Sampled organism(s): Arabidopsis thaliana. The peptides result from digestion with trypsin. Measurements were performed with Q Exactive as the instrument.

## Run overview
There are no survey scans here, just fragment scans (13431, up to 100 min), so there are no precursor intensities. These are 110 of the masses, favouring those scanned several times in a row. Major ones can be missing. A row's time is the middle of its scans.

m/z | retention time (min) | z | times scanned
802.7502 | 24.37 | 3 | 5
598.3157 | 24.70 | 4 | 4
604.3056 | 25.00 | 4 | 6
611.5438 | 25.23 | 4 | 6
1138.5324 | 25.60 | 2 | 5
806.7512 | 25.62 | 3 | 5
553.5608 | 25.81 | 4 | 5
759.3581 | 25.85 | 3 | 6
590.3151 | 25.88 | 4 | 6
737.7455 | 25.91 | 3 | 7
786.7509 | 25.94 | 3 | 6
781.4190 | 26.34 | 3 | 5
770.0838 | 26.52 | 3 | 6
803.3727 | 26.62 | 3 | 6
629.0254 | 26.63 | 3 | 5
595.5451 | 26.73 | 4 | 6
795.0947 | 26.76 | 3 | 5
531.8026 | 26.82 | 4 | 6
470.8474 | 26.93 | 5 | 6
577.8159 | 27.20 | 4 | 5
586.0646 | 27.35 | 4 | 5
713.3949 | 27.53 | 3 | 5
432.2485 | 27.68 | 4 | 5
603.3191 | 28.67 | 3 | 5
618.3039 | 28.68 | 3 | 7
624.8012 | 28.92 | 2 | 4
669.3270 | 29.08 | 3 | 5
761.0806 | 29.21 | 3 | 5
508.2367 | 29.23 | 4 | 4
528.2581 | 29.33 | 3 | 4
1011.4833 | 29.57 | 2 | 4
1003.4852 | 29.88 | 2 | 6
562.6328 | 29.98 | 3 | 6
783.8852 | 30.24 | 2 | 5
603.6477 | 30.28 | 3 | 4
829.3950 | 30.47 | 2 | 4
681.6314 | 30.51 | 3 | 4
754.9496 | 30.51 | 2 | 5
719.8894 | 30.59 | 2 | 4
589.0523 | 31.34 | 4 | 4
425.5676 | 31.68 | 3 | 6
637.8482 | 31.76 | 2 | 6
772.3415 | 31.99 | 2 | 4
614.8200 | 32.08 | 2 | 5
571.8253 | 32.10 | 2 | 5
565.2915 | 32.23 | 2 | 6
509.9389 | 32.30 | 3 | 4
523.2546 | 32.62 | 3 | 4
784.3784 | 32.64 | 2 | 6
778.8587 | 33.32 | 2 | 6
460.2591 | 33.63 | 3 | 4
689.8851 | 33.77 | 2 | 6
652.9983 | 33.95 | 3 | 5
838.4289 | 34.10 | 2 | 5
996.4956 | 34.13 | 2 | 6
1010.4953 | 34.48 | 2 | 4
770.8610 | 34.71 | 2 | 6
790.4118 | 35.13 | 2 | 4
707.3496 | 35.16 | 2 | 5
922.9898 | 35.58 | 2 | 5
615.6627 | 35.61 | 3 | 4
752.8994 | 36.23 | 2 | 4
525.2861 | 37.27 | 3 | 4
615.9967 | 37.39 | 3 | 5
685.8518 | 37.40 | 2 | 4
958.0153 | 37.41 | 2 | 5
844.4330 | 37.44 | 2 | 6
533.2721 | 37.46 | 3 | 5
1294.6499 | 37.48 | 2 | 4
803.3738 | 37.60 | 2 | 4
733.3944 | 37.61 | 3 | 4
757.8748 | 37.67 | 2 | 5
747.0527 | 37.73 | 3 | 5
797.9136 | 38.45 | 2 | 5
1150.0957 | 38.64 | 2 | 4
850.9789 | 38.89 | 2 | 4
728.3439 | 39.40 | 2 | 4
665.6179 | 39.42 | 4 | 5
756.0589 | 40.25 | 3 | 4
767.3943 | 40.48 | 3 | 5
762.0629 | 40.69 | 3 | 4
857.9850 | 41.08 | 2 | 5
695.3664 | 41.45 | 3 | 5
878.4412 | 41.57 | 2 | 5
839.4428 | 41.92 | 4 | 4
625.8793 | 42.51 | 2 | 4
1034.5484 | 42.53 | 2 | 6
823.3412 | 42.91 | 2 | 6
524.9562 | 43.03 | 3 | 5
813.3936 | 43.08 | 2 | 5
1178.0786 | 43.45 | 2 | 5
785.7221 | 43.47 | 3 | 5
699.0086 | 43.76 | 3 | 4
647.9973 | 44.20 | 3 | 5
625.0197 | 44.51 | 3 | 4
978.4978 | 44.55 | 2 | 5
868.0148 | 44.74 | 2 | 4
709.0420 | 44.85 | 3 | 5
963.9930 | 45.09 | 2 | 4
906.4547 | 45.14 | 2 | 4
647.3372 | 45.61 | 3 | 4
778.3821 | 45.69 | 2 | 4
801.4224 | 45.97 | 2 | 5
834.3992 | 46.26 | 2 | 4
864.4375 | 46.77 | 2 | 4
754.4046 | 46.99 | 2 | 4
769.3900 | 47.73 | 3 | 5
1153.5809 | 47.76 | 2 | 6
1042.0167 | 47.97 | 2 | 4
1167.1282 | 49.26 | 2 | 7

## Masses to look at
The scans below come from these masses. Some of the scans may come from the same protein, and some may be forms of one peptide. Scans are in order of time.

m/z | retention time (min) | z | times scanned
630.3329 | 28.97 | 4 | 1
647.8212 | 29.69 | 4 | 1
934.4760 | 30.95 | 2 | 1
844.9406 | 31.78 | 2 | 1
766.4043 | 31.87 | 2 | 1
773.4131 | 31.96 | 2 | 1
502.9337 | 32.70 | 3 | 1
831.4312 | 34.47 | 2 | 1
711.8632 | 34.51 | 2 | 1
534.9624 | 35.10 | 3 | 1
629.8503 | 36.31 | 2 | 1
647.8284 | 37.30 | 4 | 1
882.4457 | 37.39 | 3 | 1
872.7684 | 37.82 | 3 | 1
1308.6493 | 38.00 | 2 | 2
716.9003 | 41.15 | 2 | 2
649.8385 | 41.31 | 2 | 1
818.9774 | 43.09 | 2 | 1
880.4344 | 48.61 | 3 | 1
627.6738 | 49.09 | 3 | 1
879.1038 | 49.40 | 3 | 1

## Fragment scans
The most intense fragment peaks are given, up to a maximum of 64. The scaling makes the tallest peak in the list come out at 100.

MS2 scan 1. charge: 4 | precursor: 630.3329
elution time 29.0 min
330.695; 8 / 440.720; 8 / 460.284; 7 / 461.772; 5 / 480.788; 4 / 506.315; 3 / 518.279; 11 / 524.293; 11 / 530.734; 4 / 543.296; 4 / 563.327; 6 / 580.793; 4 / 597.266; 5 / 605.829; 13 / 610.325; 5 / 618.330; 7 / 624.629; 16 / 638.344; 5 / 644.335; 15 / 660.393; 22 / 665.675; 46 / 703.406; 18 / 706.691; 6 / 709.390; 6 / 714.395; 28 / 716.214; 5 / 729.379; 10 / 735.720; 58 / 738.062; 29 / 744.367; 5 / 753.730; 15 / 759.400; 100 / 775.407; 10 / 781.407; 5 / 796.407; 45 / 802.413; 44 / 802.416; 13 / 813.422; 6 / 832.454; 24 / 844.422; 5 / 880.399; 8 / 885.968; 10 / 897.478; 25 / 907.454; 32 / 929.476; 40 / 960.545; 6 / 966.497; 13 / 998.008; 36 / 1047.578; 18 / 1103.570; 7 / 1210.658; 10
Putative peptide: IEAPIHSSNVM(+15.99)LYSKEKDVVSR [0.99]
From: Large ribosomal subunit protein uL24c (RPL24, P92959)
Peak annotations: 460.284 -> y4, 703.406 -> y6, 832.454 -> y7, 960.545 -> y8, 1047.578 -> y9, 524.293 -> y9^2+, 1210.658 -> y10, 605.829 -> y10^2+, 885.968 -> y15^2+, 929.476 -> y16^2+, 998.008 -> y17^2+, 665.675 -> y17^3+, 735.720 -> y19^3+, 759.400 -> y20^3+, 802.413 -> y21^3+, 897.478 -> y16-CH4SO^2+

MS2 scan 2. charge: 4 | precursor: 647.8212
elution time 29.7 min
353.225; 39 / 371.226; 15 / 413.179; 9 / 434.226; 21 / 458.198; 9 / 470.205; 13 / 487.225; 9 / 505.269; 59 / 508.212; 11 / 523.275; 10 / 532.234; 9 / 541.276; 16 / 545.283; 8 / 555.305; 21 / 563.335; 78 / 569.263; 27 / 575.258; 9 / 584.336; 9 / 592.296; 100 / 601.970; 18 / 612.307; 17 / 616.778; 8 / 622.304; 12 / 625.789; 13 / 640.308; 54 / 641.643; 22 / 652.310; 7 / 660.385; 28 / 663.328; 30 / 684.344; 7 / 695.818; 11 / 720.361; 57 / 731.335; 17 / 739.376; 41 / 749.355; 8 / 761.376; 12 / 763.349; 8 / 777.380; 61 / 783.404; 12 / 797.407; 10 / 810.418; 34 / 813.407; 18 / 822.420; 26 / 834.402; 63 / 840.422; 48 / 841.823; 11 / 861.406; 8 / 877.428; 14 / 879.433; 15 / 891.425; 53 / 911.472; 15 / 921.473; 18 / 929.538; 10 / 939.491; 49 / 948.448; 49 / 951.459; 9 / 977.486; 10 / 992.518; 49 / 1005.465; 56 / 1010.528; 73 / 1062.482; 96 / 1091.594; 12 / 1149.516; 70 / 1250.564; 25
Putative peptide: LASVPSGGGGGVAVASATSGGGGGGGASAAESK [0.99]
From: Large ribosomal subunit protein P2y (RPP2B, Q9SLF7)
Peak annotations: 434.226 -> y4, 505.269 -> y5, 592.296 -> y6, 663.328 -> y7, 720.361 -> y8, 777.380 -> y9, 834.402 -> y10, 891.425 -> y11, 948.448 -> y12, 1005.465 -> y13, 1062.482 -> y14, 1149.516 -> y15, 575.258 -> y15^2+, 1250.564 -> y16, 625.789 -> y16^2+, 371.226 -> b4, 555.305 -> b6, 783.404 -> b10, 840.422 -> b11, 939.491 -> b12, 1010.528 -> b13, 616.778 -> y16-H2O^2+, 652.310 -> y17-H2O^2+, 695.818 -> y18-H2O^2+, 731.335 -> y19-H2O^2+, 951.459 -> y25-H2O^2+, 822.420 -> b11-H2O, 921.473 -> b12-H2O, 992.518 -> b13-H2O, 1091.594 -> b14-H2O, 413.179 -> internal-PSGGGG

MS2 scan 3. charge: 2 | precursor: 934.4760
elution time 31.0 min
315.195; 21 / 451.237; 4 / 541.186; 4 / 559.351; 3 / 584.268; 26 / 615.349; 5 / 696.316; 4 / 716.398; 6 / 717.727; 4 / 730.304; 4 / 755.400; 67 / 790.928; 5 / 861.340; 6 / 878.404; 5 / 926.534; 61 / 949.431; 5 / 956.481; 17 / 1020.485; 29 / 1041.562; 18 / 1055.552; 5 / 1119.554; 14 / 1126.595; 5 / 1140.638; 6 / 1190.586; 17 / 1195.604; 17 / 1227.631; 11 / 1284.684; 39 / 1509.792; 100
Putative peptide: (+42.01)-ASSAPQGSVDPLTGKDPAK [0.90]
From: tRNA pseudouridine(55) synthase (Q9LMV4)
Peak annotations: 615.349 -> y6, 716.398 -> y7, 926.534 -> y9, 1041.562 -> y10, 1140.638 -> y11, 1284.684 -> y13, 1509.792 -> y15, 755.400 -> y15^2+, 790.928 -> y16^2+, 584.268 -> b6

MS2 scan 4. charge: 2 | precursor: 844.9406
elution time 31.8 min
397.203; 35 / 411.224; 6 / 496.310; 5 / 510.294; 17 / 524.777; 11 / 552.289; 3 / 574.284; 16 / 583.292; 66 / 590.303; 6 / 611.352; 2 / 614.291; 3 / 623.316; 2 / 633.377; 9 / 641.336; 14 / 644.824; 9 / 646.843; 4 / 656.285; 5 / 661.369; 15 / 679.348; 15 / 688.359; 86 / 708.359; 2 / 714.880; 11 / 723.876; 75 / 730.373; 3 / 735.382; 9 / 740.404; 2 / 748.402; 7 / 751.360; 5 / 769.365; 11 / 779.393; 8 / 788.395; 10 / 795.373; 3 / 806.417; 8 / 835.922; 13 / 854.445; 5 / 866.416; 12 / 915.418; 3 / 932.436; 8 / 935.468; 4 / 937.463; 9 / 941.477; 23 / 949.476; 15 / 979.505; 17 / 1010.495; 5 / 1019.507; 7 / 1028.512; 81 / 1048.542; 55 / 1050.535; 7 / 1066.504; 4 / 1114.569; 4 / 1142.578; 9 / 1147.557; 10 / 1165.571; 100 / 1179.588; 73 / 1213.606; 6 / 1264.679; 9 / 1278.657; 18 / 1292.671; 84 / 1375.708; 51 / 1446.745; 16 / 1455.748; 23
Putative peptide: IEAPIHSSNVMLYSK [0.99]
From: Large ribosomal subunit protein uL24c (RPL24, P92959)
Peak annotations: 510.294 -> y4, 641.336 -> y5, 740.404 -> y6, 854.445 -> y7, 941.477 -> y8, 1028.512 -> y9, 1165.571 -> y10, 583.292 -> y10^2+, 1278.657 -> y11, 1375.708 -> y12, 688.359 -> y12^2+, 1446.745 -> y13, 723.876 -> y13^2+, 788.395 -> y14^2+, 411.224 -> b4, 661.369 -> b6, 748.402 -> b7, 949.476 -> b9, 1048.542 -> b10, 524.777 -> b10^2+, 1179.588 -> b11, 590.303 -> b11^2+, 1292.671 -> b12, 646.843 -> b12^2+, 1455.748 -> b13, 1010.495 -> y9-H2O, 1147.557 -> y10-H2O, 574.284 -> y10-H2O^2+, 679.348 -> y12-H2O^2+, 779.393 -> y14-H2O^2+, 633.377 -> a6, 1264.679 -> a12

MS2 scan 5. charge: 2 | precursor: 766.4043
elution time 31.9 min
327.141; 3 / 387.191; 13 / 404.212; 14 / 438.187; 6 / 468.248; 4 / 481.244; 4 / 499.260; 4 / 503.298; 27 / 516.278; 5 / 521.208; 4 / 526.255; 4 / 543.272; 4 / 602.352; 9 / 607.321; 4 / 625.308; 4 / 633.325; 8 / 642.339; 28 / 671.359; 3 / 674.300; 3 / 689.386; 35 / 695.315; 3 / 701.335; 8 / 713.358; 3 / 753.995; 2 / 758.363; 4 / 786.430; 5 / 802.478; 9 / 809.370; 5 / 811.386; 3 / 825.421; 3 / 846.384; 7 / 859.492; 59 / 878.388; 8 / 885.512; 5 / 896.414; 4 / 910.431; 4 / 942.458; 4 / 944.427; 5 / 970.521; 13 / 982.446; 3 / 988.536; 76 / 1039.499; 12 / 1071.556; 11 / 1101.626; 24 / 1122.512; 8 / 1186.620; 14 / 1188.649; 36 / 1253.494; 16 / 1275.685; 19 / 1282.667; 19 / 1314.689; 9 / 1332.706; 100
Putative peptide: AQGSSIEGISVVQEK [0.99]
From: At5g57040 (GLXI-LIKE, Q9LTR8)
Peak annotations: 404.212 -> y3, 602.352 -> y5, 689.386 -> y6, 802.478 -> y7, 859.492 -> y8, 988.536 -> y9, 1101.626 -> y10, 1188.649 -> y11, 1275.685 -> y12, 1332.706 -> y13, 387.191 -> y3-NH3, 970.521 -> y9-H2O, 1314.689 -> y13-H2O, 825.421 -> b9-H2O

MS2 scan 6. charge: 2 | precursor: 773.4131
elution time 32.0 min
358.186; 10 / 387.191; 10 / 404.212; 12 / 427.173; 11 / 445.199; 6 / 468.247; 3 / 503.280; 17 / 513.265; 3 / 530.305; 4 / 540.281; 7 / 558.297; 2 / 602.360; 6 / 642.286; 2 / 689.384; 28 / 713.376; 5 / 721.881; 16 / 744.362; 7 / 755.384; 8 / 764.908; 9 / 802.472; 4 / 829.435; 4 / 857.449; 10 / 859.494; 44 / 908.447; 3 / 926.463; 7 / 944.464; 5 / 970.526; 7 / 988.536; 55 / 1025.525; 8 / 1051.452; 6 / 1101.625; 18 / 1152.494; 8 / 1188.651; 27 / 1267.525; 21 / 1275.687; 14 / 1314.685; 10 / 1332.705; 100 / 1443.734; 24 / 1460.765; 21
Putative peptide: none found

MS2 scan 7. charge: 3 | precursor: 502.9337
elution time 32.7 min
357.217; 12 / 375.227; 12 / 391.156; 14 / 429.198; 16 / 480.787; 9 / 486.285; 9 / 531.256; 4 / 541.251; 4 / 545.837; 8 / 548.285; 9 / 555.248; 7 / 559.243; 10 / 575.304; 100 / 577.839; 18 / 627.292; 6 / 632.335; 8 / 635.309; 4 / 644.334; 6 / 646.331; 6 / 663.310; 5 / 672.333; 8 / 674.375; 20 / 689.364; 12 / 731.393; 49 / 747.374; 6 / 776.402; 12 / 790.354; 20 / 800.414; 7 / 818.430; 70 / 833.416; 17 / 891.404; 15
Putative peptide: GKNEFLSGVAEEVK [0.90]
From: Preprotein translocase subunit SECE1 (SECE1, O23342)
Peak annotations: 375.227 -> y3, 575.304 -> y5, 674.375 -> y6, 731.393 -> y7, 818.430 -> y8, 689.364 -> b6, 776.402 -> b7, 833.416 -> b8, 357.217 -> y3-H2O, 800.414 -> y8-H2O, 672.333 -> b6-NH3, 429.198 -> internal-VAEE

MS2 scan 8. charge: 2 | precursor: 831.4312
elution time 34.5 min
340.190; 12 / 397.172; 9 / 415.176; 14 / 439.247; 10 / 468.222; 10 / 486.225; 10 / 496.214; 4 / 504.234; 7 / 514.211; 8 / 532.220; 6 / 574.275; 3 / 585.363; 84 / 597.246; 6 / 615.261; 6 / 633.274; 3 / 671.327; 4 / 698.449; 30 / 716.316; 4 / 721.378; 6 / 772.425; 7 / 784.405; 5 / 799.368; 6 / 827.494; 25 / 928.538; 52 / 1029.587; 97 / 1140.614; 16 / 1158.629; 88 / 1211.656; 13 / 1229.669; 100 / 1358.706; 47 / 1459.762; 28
Putative peptide: TTTEAETTELPEIVK [0.99]
From: Protein CURVATURE THYLAKOID 1B, chloroplastic (CURT1B, Q8LCA1)
Peak annotations: 585.363 -> y5, 698.449 -> y6, 827.494 -> y7, 928.538 -> y8, 1029.587 -> y9, 1158.629 -> y10, 1229.669 -> y11, 1358.706 -> y12, 1459.762 -> y13, 504.234 -> b5, 633.274 -> b6, 1140.614 -> y10-H2O, 1211.656 -> y11-H2O, 721.378 -> y13-H2O^2+, 486.225 -> b5-H2O, 615.261 -> b6-H2O, 716.316 -> b7-H2O, 340.190 -> internal-ELP

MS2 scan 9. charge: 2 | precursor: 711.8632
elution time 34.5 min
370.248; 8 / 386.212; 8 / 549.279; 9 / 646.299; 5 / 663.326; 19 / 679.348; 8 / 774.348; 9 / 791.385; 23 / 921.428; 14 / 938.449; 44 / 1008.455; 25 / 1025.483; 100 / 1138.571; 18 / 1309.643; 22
Putative peptide: IGNLSFQNYRPN [0.99]
From: Cytochrome f (petA, P56771)
Peak annotations: 386.212 -> y3, 549.279 -> y4, 663.326 -> y5, 791.385 -> y6, 938.449 -> y7, 1025.483 -> y8, 1138.571 -> y9, 1309.643 -> y11, 646.299 -> y5-NH3, 774.348 -> y6-NH3, 921.428 -> y7-NH3, 1008.455 -> y8-NH3

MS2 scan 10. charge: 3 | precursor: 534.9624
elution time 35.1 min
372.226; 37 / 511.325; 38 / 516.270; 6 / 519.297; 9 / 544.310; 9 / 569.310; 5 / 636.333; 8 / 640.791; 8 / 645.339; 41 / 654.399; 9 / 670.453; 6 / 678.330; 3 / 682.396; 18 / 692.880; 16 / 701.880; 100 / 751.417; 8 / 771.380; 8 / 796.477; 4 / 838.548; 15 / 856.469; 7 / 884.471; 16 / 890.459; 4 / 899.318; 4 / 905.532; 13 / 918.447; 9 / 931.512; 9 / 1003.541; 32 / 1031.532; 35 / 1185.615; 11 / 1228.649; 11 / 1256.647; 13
Putative peptide: TVISDRPLW(+15.99)FPGAK [0.55]; TVISDRP(+15.99)LWFPGAK [0.15]; another sequence or form [0.30]
Positional isomers that this scan does not fully resolve.
From: Chlorophyll a-b binding protein CP29.2, chloroplastic (LHCB4.2, Q9XF88), if the peptide is right
Peak annotations, taking the likeliest candidate: 372.226 -> y4, 519.297 -> y5, 931.512 -> y8, 544.310 -> y9^2+, 645.339 -> y11^2+, 701.880 -> y12^2+, 751.417 -> y13^2+, 516.270 -> b5, 1185.615 -> y10-NH3, 636.333 -> y11-H2O^2+, 692.880 -> y12-H2O^2+

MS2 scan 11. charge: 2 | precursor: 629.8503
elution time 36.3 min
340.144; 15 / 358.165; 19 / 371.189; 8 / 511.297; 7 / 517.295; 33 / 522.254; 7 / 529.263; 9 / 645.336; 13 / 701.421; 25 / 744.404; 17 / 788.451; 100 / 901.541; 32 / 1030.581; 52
Putative peptide: EVEISAIGAEIK [0.90]
From: Preprotein translocase subunit SECE1 (SECE1, O23342)
Peak annotations: 517.295 -> y5, 701.421 -> y7, 788.451 -> y8, 901.541 -> y9, 1030.581 -> y10, 358.165 -> b3, 340.144 -> b3-H2O

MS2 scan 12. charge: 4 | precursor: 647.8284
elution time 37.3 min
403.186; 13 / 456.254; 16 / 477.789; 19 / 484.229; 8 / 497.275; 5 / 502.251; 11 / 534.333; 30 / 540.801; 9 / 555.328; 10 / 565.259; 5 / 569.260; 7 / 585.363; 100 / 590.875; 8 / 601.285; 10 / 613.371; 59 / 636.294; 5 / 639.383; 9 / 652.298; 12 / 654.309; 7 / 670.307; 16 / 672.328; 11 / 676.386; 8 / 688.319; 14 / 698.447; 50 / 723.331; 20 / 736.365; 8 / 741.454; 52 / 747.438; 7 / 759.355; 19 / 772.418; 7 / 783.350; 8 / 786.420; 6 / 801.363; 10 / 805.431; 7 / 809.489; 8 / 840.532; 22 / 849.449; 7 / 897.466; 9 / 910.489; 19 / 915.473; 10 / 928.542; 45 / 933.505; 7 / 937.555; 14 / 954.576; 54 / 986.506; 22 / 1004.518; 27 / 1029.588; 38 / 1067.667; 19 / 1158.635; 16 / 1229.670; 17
Compared with scan 8, this peptide measures about 926.44 Da heavier. Recurring here: scan 8's y5, y6, y8, y9, y10 and y11.
Putative peptide: ATTEVGEAPATTTEAETTELPEIVK [0.90]
From: Protein CURVATURE THYLAKOID 1B, chloroplastic (CURT1B, Q8LCA1)
Peak annotations: 585.363 -> y5, 698.447 -> y6, 928.542 -> y8, 1029.588 -> y9, 1158.635 -> y10, 1229.670 -> y11, 915.473 -> y17^2+, 403.186 -> b4, 502.251 -> b5, 688.319 -> b7, 759.355 -> b8, 809.489 -> y7-H2O, 456.254 -> y8-NH3^2+, 670.307 -> b7-H2O, 601.285 -> internal-PATTTE
Probably mixed in: DIINVKPLIDR/2 at m/z 648.39, with 613.371 -> y5, 840.532 -> y7, 954.576 -> y8, 1067.667 -> y9

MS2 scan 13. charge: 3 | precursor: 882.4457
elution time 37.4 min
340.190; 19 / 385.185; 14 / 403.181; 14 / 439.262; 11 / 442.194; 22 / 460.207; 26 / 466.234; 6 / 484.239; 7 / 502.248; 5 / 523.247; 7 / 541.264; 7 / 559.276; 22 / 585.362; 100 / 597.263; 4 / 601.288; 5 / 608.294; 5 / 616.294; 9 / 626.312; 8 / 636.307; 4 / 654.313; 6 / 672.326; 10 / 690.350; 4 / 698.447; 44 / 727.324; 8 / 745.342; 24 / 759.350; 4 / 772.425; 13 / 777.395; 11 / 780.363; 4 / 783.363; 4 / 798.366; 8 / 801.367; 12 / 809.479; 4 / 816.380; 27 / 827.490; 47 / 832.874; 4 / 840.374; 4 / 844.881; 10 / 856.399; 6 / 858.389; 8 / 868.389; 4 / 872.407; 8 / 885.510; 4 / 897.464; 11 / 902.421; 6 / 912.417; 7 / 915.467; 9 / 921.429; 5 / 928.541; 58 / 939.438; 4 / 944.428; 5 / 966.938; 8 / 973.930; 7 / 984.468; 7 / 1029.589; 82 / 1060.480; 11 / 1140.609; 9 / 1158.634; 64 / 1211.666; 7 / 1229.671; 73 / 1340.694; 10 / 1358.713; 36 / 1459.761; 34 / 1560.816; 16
Relative to scan 12, this peptide measures about 57.03 Da heavier. Recurring here: scan 12's y5, y6, y8, y9, y10 and y11. Shifted by that mass: scan 12's b4 to 460.207, b5 to 559.276, b7 to 745.342, b8 to 816.380.
Putative peptide: ATTE(+57.02)VGEAPATTTEAETTELPEIVK [0.55]; (+57.02)-ATTEVGEAPATTTEAETTELPEIVK [0.05]; another sequence or form [0.40]
Positional isomers that this scan does not fully resolve.
From: Protein CURVATURE THYLAKOID 1B, chloroplastic (CURT1B, Q8LCA1), if the peptide is right
Peak annotations, taking the likeliest candidate: 585.362 -> y5, 698.447 -> y6, 827.490 -> y7, 928.541 -> y8, 1029.589 -> y9, 1158.634 -> y10, 1229.671 -> y11, 1358.713 -> y12, 1459.761 -> y13, 1560.816 -> y14, 460.207 -> b4, 559.276 -> b5, 616.294 -> b6, 745.342 -> b7, 816.380 -> b8, 984.468 -> b10, 809.479 -> y7-H2O, 1211.666 -> y11-H2O, 1340.694 -> y12-H2O, 442.194 -> b4-H2O, 541.264 -> b5-H2O, 727.324 -> b7-H2O, 798.366 -> b8-H2O, 340.190 -> internal-ELP, 601.288 -> internal-PATTTE

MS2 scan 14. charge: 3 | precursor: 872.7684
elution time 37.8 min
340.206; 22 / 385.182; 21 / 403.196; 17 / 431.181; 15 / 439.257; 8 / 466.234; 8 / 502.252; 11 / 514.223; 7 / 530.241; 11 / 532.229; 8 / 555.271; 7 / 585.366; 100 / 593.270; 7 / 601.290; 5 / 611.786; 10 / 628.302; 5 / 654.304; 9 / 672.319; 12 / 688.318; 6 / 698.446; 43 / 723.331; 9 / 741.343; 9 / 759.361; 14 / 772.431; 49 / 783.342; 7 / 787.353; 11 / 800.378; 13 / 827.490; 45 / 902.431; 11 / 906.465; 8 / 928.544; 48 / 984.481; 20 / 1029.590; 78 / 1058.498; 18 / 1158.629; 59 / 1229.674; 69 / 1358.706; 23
Putative peptide: ATTEVGEAPAT(+27.99)TTEAETTELPEIVK [0.10]; ATTEVGEAPATT(+27.99)TEAETTELPEIVK [0.10]; ATTEVGEAPATTT(+27.99)EAETTELPEIVK [0.10]; another sequence or form [0.70]
Positional isomers that this scan does not fully resolve.
From: Protein CURVATURE THYLAKOID 1B, chloroplastic (CURT1B, Q8LCA1), if the peptide is right
Peak annotations, taking the likeliest candidate: 585.366 -> y5, 698.446 -> y6, 827.490 -> y7, 928.544 -> y8, 1029.590 -> y9, 1158.629 -> y10, 1229.674 -> y11, 1358.706 -> y12, 502.252 -> b5, 688.318 -> b7, 759.361 -> b8, 741.343 -> b8-H2O, 431.181 -> internal-TEAE, 439.257 -> internal-PEIV

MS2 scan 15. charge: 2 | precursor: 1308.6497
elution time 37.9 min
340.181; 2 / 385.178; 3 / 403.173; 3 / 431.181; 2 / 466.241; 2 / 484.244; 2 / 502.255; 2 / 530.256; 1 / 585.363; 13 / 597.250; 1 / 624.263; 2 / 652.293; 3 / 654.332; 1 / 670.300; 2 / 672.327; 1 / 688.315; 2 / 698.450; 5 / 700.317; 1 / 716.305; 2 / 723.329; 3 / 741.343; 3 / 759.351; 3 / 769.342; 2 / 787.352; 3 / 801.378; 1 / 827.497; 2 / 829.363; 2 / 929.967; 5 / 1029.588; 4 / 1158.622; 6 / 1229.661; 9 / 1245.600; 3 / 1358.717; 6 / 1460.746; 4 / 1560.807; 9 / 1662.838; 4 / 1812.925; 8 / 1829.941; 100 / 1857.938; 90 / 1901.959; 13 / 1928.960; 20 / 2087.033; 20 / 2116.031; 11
Relative to scan 12, the neutral mass is about 28.00 Da heavier. Shared peaks include scan 12's b5, b7, b8, y5, y6, y9, y10 and y11.
Putative peptide: ATTEVGEAPAT(+27.99)TTEAETTELPEIVK [0.60]; another sequence or form [0.40]
From: Protein CURVATURE THYLAKOID 1B, chloroplastic (CURT1B, Q8LCA1), if the peptide is right
Peak annotations: 585.363 -> y5, 698.450 -> y6, 827.497 -> y7, 1029.588 -> y9, 1158.622 -> y10, 1229.661 -> y11, 1358.717 -> y12, 1560.807 -> y14, 1857.938 -> y17, 1928.960 -> y18, 502.255 -> b5, 688.315 -> b7, 759.351 -> b8, 385.178 -> b4-H2O, 484.244 -> b5-H2O, 670.300 -> b7-H2O, 741.343 -> b8-H2O, 431.181 -> internal-TEAE

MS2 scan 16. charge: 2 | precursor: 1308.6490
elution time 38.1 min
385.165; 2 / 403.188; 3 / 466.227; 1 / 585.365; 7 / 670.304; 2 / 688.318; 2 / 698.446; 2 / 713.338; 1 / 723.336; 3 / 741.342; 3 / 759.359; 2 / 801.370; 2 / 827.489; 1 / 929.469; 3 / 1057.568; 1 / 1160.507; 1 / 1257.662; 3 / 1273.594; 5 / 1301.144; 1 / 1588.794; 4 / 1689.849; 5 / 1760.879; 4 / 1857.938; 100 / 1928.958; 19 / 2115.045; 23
Putative peptide: ATTEVGEAPATTTEAET(+27.99)TELPEIVK [0.45]; ATTEVGEAPATTTEAETT(+27.99)ELPEIVK [0.45]
Positional isomers that this scan does not fully resolve.
From: Protein CURVATURE THYLAKOID 1B, chloroplastic (CURT1B, Q8LCA1)
Peak annotations, taking the likeliest candidate: 585.365 -> y5, 698.446 -> y6, 827.489 -> y7, 1057.568 -> y9, 1257.662 -> y11, 1588.794 -> y14, 1689.849 -> y15, 1760.879 -> y16, 1857.938 -> y17, 929.469 -> y17^2+, 1928.958 -> y18, 2115.045 -> y20, 403.188 -> b4, 688.318 -> b7, 759.359 -> b8, 385.165 -> b4-H2O, 670.304 -> b7-H2O, 741.342 -> b8-H2O

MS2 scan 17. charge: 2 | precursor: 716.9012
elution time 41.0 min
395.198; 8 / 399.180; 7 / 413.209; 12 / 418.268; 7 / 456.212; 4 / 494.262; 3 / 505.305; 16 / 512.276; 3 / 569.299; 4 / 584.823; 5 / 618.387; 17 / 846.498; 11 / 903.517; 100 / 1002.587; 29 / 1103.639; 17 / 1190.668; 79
Putative peptide: IESTVGEVLSTIGK [0.99]
From: Uncharacterized protein At4g13200, chloroplastic (At4g13200, Q8LDV3)
Peak annotations: 418.268 -> y4, 505.305 -> y5, 618.387 -> y6, 846.498 -> y8, 903.517 -> y9, 1002.587 -> y10, 1103.639 -> y11, 1190.668 -> y12, 413.209 -> b4-H2O, 512.276 -> b5-H2O, 569.299 -> b6-H2O

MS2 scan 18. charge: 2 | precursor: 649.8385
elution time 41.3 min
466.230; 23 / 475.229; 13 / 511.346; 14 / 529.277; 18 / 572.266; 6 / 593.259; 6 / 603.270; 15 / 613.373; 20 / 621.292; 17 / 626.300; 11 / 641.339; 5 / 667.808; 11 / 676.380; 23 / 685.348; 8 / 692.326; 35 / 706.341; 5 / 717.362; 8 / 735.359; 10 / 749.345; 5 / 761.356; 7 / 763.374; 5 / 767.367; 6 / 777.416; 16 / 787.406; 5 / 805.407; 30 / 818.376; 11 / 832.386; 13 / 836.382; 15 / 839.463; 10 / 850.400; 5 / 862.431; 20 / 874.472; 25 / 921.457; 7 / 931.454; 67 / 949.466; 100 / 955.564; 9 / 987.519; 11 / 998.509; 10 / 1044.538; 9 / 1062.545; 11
Putative peptide: VDDKYAIGSLAF [0.99]
From: Protein CURVATURE THYLAKOID 1B, chloroplastic (CURT1B, Q8LCA1)
Peak annotations: 621.292 -> b5, 692.326 -> b6, 805.407 -> b7, 862.431 -> b8, 949.466 -> b9, 475.229 -> b9^2+, 1062.545 -> b10, 603.270 -> b5-H2O, 787.406 -> b7-H2O, 931.454 -> b9-H2O, 466.230 -> b9-H2O^2+, 1044.538 -> b10-H2O, 777.416 -> a7

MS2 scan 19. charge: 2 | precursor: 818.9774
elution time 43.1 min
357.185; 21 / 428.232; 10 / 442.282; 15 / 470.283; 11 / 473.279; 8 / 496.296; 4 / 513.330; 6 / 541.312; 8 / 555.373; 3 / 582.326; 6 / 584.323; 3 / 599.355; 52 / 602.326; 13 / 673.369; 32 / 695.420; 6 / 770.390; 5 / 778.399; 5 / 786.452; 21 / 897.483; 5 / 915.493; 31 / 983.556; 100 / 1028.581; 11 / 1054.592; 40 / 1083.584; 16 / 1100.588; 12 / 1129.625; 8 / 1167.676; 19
Putative peptide: IPKMLAHRLFPDAK [0.30]; another sequence or form [0.70]
From: Dirigent protein (AT9943_LOCUS21107, A0A7G2FCZ9), if the peptide is right
Peak annotations: 983.556 -> y8, 1054.592 -> y9, 1167.676 -> y10, 470.283 -> b4, 673.369 -> y6-NH3, 442.282 -> a4

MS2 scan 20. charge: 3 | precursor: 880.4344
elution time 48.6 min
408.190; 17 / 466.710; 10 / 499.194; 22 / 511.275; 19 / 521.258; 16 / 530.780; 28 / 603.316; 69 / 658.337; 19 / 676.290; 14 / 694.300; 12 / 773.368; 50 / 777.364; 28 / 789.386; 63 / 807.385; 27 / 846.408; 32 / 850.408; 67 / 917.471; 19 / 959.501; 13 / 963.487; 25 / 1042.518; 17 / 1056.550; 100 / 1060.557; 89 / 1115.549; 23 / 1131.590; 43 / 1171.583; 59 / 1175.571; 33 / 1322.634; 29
Putative peptide: LTGTDVGYPGGLWFDPLGW(+3.99)GSGSPAK [0.25]; another sequence or form [0.75]
From: Photosystem I chlorophyll a/b-binding protein 2, chloroplastic (LHCA2, Q9SYW8), if the peptide is right
Peak annotations: 603.316 -> y7, 850.408 -> y9, 963.487 -> y10, 1060.557 -> y11, 530.780 -> y11^2+, 1175.571 -> y12, 1322.634 -> y13, 807.385 -> b8, 1131.590 -> b12, 1042.518 -> y11-H2O, 789.386 -> b8-H2O, 658.337 -> internal-PGGLWF

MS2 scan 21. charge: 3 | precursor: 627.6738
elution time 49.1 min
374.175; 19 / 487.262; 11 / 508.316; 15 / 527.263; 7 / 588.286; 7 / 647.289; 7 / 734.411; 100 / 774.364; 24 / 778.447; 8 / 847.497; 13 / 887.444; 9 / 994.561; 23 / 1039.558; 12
Putative peptide: WAM(+15.99)LGAAGIFIPEFLTK [0.90]
From: Photosystem I chlorophyll a/b-binding protein 2, chloroplastic (LHCA2, Q9SYW8)
Peak annotations: 508.316 -> y4, 734.411 -> y6, 847.497 -> y7, 994.561 -> y8, 774.364 -> b8, 887.444 -> b9, 374.175 -> internal-PEF

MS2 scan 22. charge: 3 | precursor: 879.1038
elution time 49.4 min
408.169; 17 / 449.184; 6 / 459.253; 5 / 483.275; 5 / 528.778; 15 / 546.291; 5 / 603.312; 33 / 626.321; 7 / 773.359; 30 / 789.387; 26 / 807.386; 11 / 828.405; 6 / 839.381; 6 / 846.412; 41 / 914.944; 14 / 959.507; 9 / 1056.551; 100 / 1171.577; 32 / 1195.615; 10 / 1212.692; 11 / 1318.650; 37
Putative peptide: LTGTDVGYPGGLWFDPLGWGSGSPAK [0.90]
From: Photosystem I chlorophyll a/b-binding protein 2, chloroplastic (LHCA2, Q9SYW8)
Peak annotations: 459.253 -> y5, 546.291 -> y6, 603.312 -> y7, 789.387 -> y8, 846.412 -> y9, 959.507 -> y10, 1056.551 -> y11, 528.778 -> y11^2+, 1171.577 -> y12, 1318.650 -> y13, 914.944 -> y18^2+, 807.386 -> b8, 828.405 -> y9-H2O, 626.321 -> b7-H2O, 449.184 -> internal-WFD

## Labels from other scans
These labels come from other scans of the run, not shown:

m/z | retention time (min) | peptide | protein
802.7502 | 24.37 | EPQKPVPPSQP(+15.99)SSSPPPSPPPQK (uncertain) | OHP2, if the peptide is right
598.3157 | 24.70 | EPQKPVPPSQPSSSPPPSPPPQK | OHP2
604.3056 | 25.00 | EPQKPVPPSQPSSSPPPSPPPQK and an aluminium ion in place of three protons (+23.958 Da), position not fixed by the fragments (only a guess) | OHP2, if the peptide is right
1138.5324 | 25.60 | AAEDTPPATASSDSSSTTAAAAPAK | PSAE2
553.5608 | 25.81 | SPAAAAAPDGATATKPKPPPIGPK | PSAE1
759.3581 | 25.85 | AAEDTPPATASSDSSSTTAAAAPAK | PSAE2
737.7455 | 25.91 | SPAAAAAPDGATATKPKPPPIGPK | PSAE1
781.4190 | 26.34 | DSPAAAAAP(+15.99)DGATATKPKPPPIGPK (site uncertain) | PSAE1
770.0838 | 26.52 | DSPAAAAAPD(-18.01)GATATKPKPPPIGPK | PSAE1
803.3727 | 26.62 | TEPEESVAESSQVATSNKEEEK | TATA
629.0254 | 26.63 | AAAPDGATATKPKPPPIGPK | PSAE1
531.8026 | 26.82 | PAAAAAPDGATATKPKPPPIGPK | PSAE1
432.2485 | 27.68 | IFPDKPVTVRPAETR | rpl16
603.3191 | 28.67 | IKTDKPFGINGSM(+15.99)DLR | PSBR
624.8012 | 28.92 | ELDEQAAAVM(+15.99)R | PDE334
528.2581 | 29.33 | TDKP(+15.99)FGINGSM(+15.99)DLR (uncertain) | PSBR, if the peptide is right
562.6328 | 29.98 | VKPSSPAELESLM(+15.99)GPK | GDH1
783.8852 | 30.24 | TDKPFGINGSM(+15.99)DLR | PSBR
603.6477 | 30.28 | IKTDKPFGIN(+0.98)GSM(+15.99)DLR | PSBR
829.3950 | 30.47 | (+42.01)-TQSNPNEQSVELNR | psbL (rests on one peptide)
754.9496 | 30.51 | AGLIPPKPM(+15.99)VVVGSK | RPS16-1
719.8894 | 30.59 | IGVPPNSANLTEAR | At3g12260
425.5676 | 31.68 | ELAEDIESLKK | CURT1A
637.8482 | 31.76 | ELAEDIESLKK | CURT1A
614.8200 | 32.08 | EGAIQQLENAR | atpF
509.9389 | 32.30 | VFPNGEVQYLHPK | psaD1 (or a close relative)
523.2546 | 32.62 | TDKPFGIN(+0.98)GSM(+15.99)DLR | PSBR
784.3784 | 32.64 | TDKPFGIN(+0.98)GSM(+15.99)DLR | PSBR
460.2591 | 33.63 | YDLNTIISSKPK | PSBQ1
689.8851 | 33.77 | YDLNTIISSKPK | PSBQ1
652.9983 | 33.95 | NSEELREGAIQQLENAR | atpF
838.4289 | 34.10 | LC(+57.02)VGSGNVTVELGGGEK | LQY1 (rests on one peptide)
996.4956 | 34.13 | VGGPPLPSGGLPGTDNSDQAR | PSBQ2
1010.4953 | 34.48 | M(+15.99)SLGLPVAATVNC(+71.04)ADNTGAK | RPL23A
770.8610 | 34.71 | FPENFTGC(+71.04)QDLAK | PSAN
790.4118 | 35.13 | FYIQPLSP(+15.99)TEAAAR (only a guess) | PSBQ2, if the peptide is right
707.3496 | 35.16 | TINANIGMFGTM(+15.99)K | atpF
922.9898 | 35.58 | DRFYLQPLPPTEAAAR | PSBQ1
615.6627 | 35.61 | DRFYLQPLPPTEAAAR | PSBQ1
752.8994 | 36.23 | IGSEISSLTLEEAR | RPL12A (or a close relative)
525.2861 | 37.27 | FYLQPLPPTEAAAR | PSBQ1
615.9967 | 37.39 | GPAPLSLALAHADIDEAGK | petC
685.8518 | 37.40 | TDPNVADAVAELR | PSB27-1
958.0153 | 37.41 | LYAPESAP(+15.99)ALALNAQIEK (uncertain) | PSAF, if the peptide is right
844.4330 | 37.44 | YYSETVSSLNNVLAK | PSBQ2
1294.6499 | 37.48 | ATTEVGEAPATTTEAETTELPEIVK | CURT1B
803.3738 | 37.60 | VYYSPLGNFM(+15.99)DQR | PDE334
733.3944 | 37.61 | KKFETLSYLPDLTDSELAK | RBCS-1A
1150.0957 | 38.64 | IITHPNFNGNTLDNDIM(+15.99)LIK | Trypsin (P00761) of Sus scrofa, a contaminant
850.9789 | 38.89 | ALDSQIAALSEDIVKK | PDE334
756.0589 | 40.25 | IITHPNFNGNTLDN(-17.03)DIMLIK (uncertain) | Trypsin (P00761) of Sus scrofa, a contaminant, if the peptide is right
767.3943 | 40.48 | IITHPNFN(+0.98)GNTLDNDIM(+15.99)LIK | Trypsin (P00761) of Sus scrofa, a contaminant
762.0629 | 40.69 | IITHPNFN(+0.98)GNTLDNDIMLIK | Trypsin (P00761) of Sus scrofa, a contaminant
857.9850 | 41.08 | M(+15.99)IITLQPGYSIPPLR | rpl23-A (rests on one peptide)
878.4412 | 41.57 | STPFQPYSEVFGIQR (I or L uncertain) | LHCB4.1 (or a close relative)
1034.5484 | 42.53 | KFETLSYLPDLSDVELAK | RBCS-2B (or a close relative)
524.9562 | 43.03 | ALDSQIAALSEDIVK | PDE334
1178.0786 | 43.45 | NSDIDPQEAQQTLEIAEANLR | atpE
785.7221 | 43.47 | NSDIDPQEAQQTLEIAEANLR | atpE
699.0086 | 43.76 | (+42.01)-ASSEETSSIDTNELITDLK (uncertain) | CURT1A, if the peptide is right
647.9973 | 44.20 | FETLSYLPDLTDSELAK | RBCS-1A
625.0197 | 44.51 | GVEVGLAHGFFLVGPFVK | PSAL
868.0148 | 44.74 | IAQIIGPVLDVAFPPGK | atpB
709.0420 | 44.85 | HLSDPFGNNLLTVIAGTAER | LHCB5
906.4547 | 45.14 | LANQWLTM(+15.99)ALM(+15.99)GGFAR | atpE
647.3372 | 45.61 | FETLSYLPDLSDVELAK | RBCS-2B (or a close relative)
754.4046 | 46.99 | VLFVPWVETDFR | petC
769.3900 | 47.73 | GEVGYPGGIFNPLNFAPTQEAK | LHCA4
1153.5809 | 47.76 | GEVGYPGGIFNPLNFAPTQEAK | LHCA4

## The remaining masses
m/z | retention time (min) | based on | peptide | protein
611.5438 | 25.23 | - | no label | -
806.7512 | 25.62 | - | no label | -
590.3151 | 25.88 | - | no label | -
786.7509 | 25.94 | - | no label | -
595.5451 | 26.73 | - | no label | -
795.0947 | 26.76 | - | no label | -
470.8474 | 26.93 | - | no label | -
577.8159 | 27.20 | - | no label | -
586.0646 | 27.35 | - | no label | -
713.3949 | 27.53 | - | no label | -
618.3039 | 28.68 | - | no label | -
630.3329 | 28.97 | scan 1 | IEAPIHSSNVM(+15.99)LYSKEKDVVSR | RPL24
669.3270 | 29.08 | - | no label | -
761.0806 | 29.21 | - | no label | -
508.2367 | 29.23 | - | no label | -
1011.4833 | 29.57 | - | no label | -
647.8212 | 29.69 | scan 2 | LASVPSGGGGGVAVASATSGGGGGGGASAAESK | RPP2B
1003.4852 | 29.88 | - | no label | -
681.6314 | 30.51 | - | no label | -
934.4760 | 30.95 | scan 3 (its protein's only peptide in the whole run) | (+42.01)-ASSAPQGSVDPLTGKDPAK | tRNA pseudouridine(55) synthase (Q9LMV4) (rests on one peptide)
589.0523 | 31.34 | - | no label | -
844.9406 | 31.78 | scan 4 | IEAPIHSSNVMLYSK | RPL24
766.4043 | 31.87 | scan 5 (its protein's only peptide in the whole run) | AQGSSIEGISVVQEK | GLXI-LIKE (rests on one peptide)
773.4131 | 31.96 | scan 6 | no label | -
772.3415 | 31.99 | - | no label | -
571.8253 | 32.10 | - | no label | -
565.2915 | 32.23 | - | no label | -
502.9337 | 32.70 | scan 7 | GKNEFLSGVAEEVK | SECE1
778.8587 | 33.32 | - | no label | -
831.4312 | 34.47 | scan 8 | TTTEAETTELPEIVK | CURT1B
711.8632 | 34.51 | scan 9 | IGNLSFQNYRPN | petA
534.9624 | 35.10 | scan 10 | TVISDRPLW(+15.99)FPGAK (uncertain) | LHCB4.2, if the peptide is right
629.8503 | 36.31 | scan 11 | EVEISAIGAEIK | SECE1
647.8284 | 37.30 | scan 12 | ATTEVGEAPATTTEAETTELPEIVK | CURT1B
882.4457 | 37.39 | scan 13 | ATTE(+57.02)VGEAPATTTEAETTELPEIVK (uncertain) | CURT1B, if the peptide is right
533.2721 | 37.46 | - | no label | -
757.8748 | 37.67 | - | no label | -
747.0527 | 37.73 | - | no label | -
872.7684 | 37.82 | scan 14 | ATTEVGEAPAT(+27.99)TTEAETTELPEIVK (only a guess) | CURT1B, if the peptide is right
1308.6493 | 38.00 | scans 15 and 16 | ATTEVGEAPAT(+27.99)TTEAETTELPEIVK (uncertain) | CURT1B, if the peptide is right
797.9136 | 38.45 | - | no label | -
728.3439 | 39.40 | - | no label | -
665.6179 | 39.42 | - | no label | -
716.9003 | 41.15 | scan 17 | IESTVGEVLSTIGK | At4g13200
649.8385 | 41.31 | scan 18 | VDDKYAIGSLAF | CURT1B
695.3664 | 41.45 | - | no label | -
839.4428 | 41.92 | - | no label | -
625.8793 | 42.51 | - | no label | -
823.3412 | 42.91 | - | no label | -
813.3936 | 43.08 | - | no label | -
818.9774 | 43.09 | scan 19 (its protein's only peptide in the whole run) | IPKMLAHRLFPDAK (only a guess) | Dirigent protein (A0A7G2FCZ9), if the peptide is right (rests on one peptide)
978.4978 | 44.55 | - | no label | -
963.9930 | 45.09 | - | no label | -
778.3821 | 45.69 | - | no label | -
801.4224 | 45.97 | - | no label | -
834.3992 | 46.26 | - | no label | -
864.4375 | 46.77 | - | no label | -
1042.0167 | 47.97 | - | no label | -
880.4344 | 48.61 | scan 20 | LTGTDVGYPGGLWFDPLGW(+3.99)GSGSPAK (only a guess) | LHCA2, if the peptide is right
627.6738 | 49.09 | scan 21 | WAM(+15.99)LGAAGIFIPEFLTK | LHCA2
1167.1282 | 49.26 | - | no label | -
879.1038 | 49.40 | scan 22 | LTGTDVGYPGGLWFDPLGWGSGSPAK | LHCA2

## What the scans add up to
- Scans 1 and 4: 2 peptides of Large ribosomal subunit protein uL24c (RPL24, P92959). These scans cover residues 129-150 of its 198 residues.
- Scans 7 and 11: 2 peptides of Preprotein translocase subunit SECE1 (SECE1, O23342). These scans cover residues 86-97 and 111-124 of its 177 residues.
- Scans 8, 12, 16 and 18: 3 peptides of Protein CURVATURE THYLAKOID 1B, chloroplastic (CURT1B, Q8LCA1). These scans cover residues 64-88 and 97-108 of its 174 residues. Scans 13, 14 and 15 may belong here too.
- Scans 21 and 22: 2 peptides of Photosystem I chlorophyll a/b-binding protein 2, chloroplastic (LHCA2, Q9SYW8). These scans cover residues 100-116 and 176-201 of its 257 residues. Scan 20 may belong here too.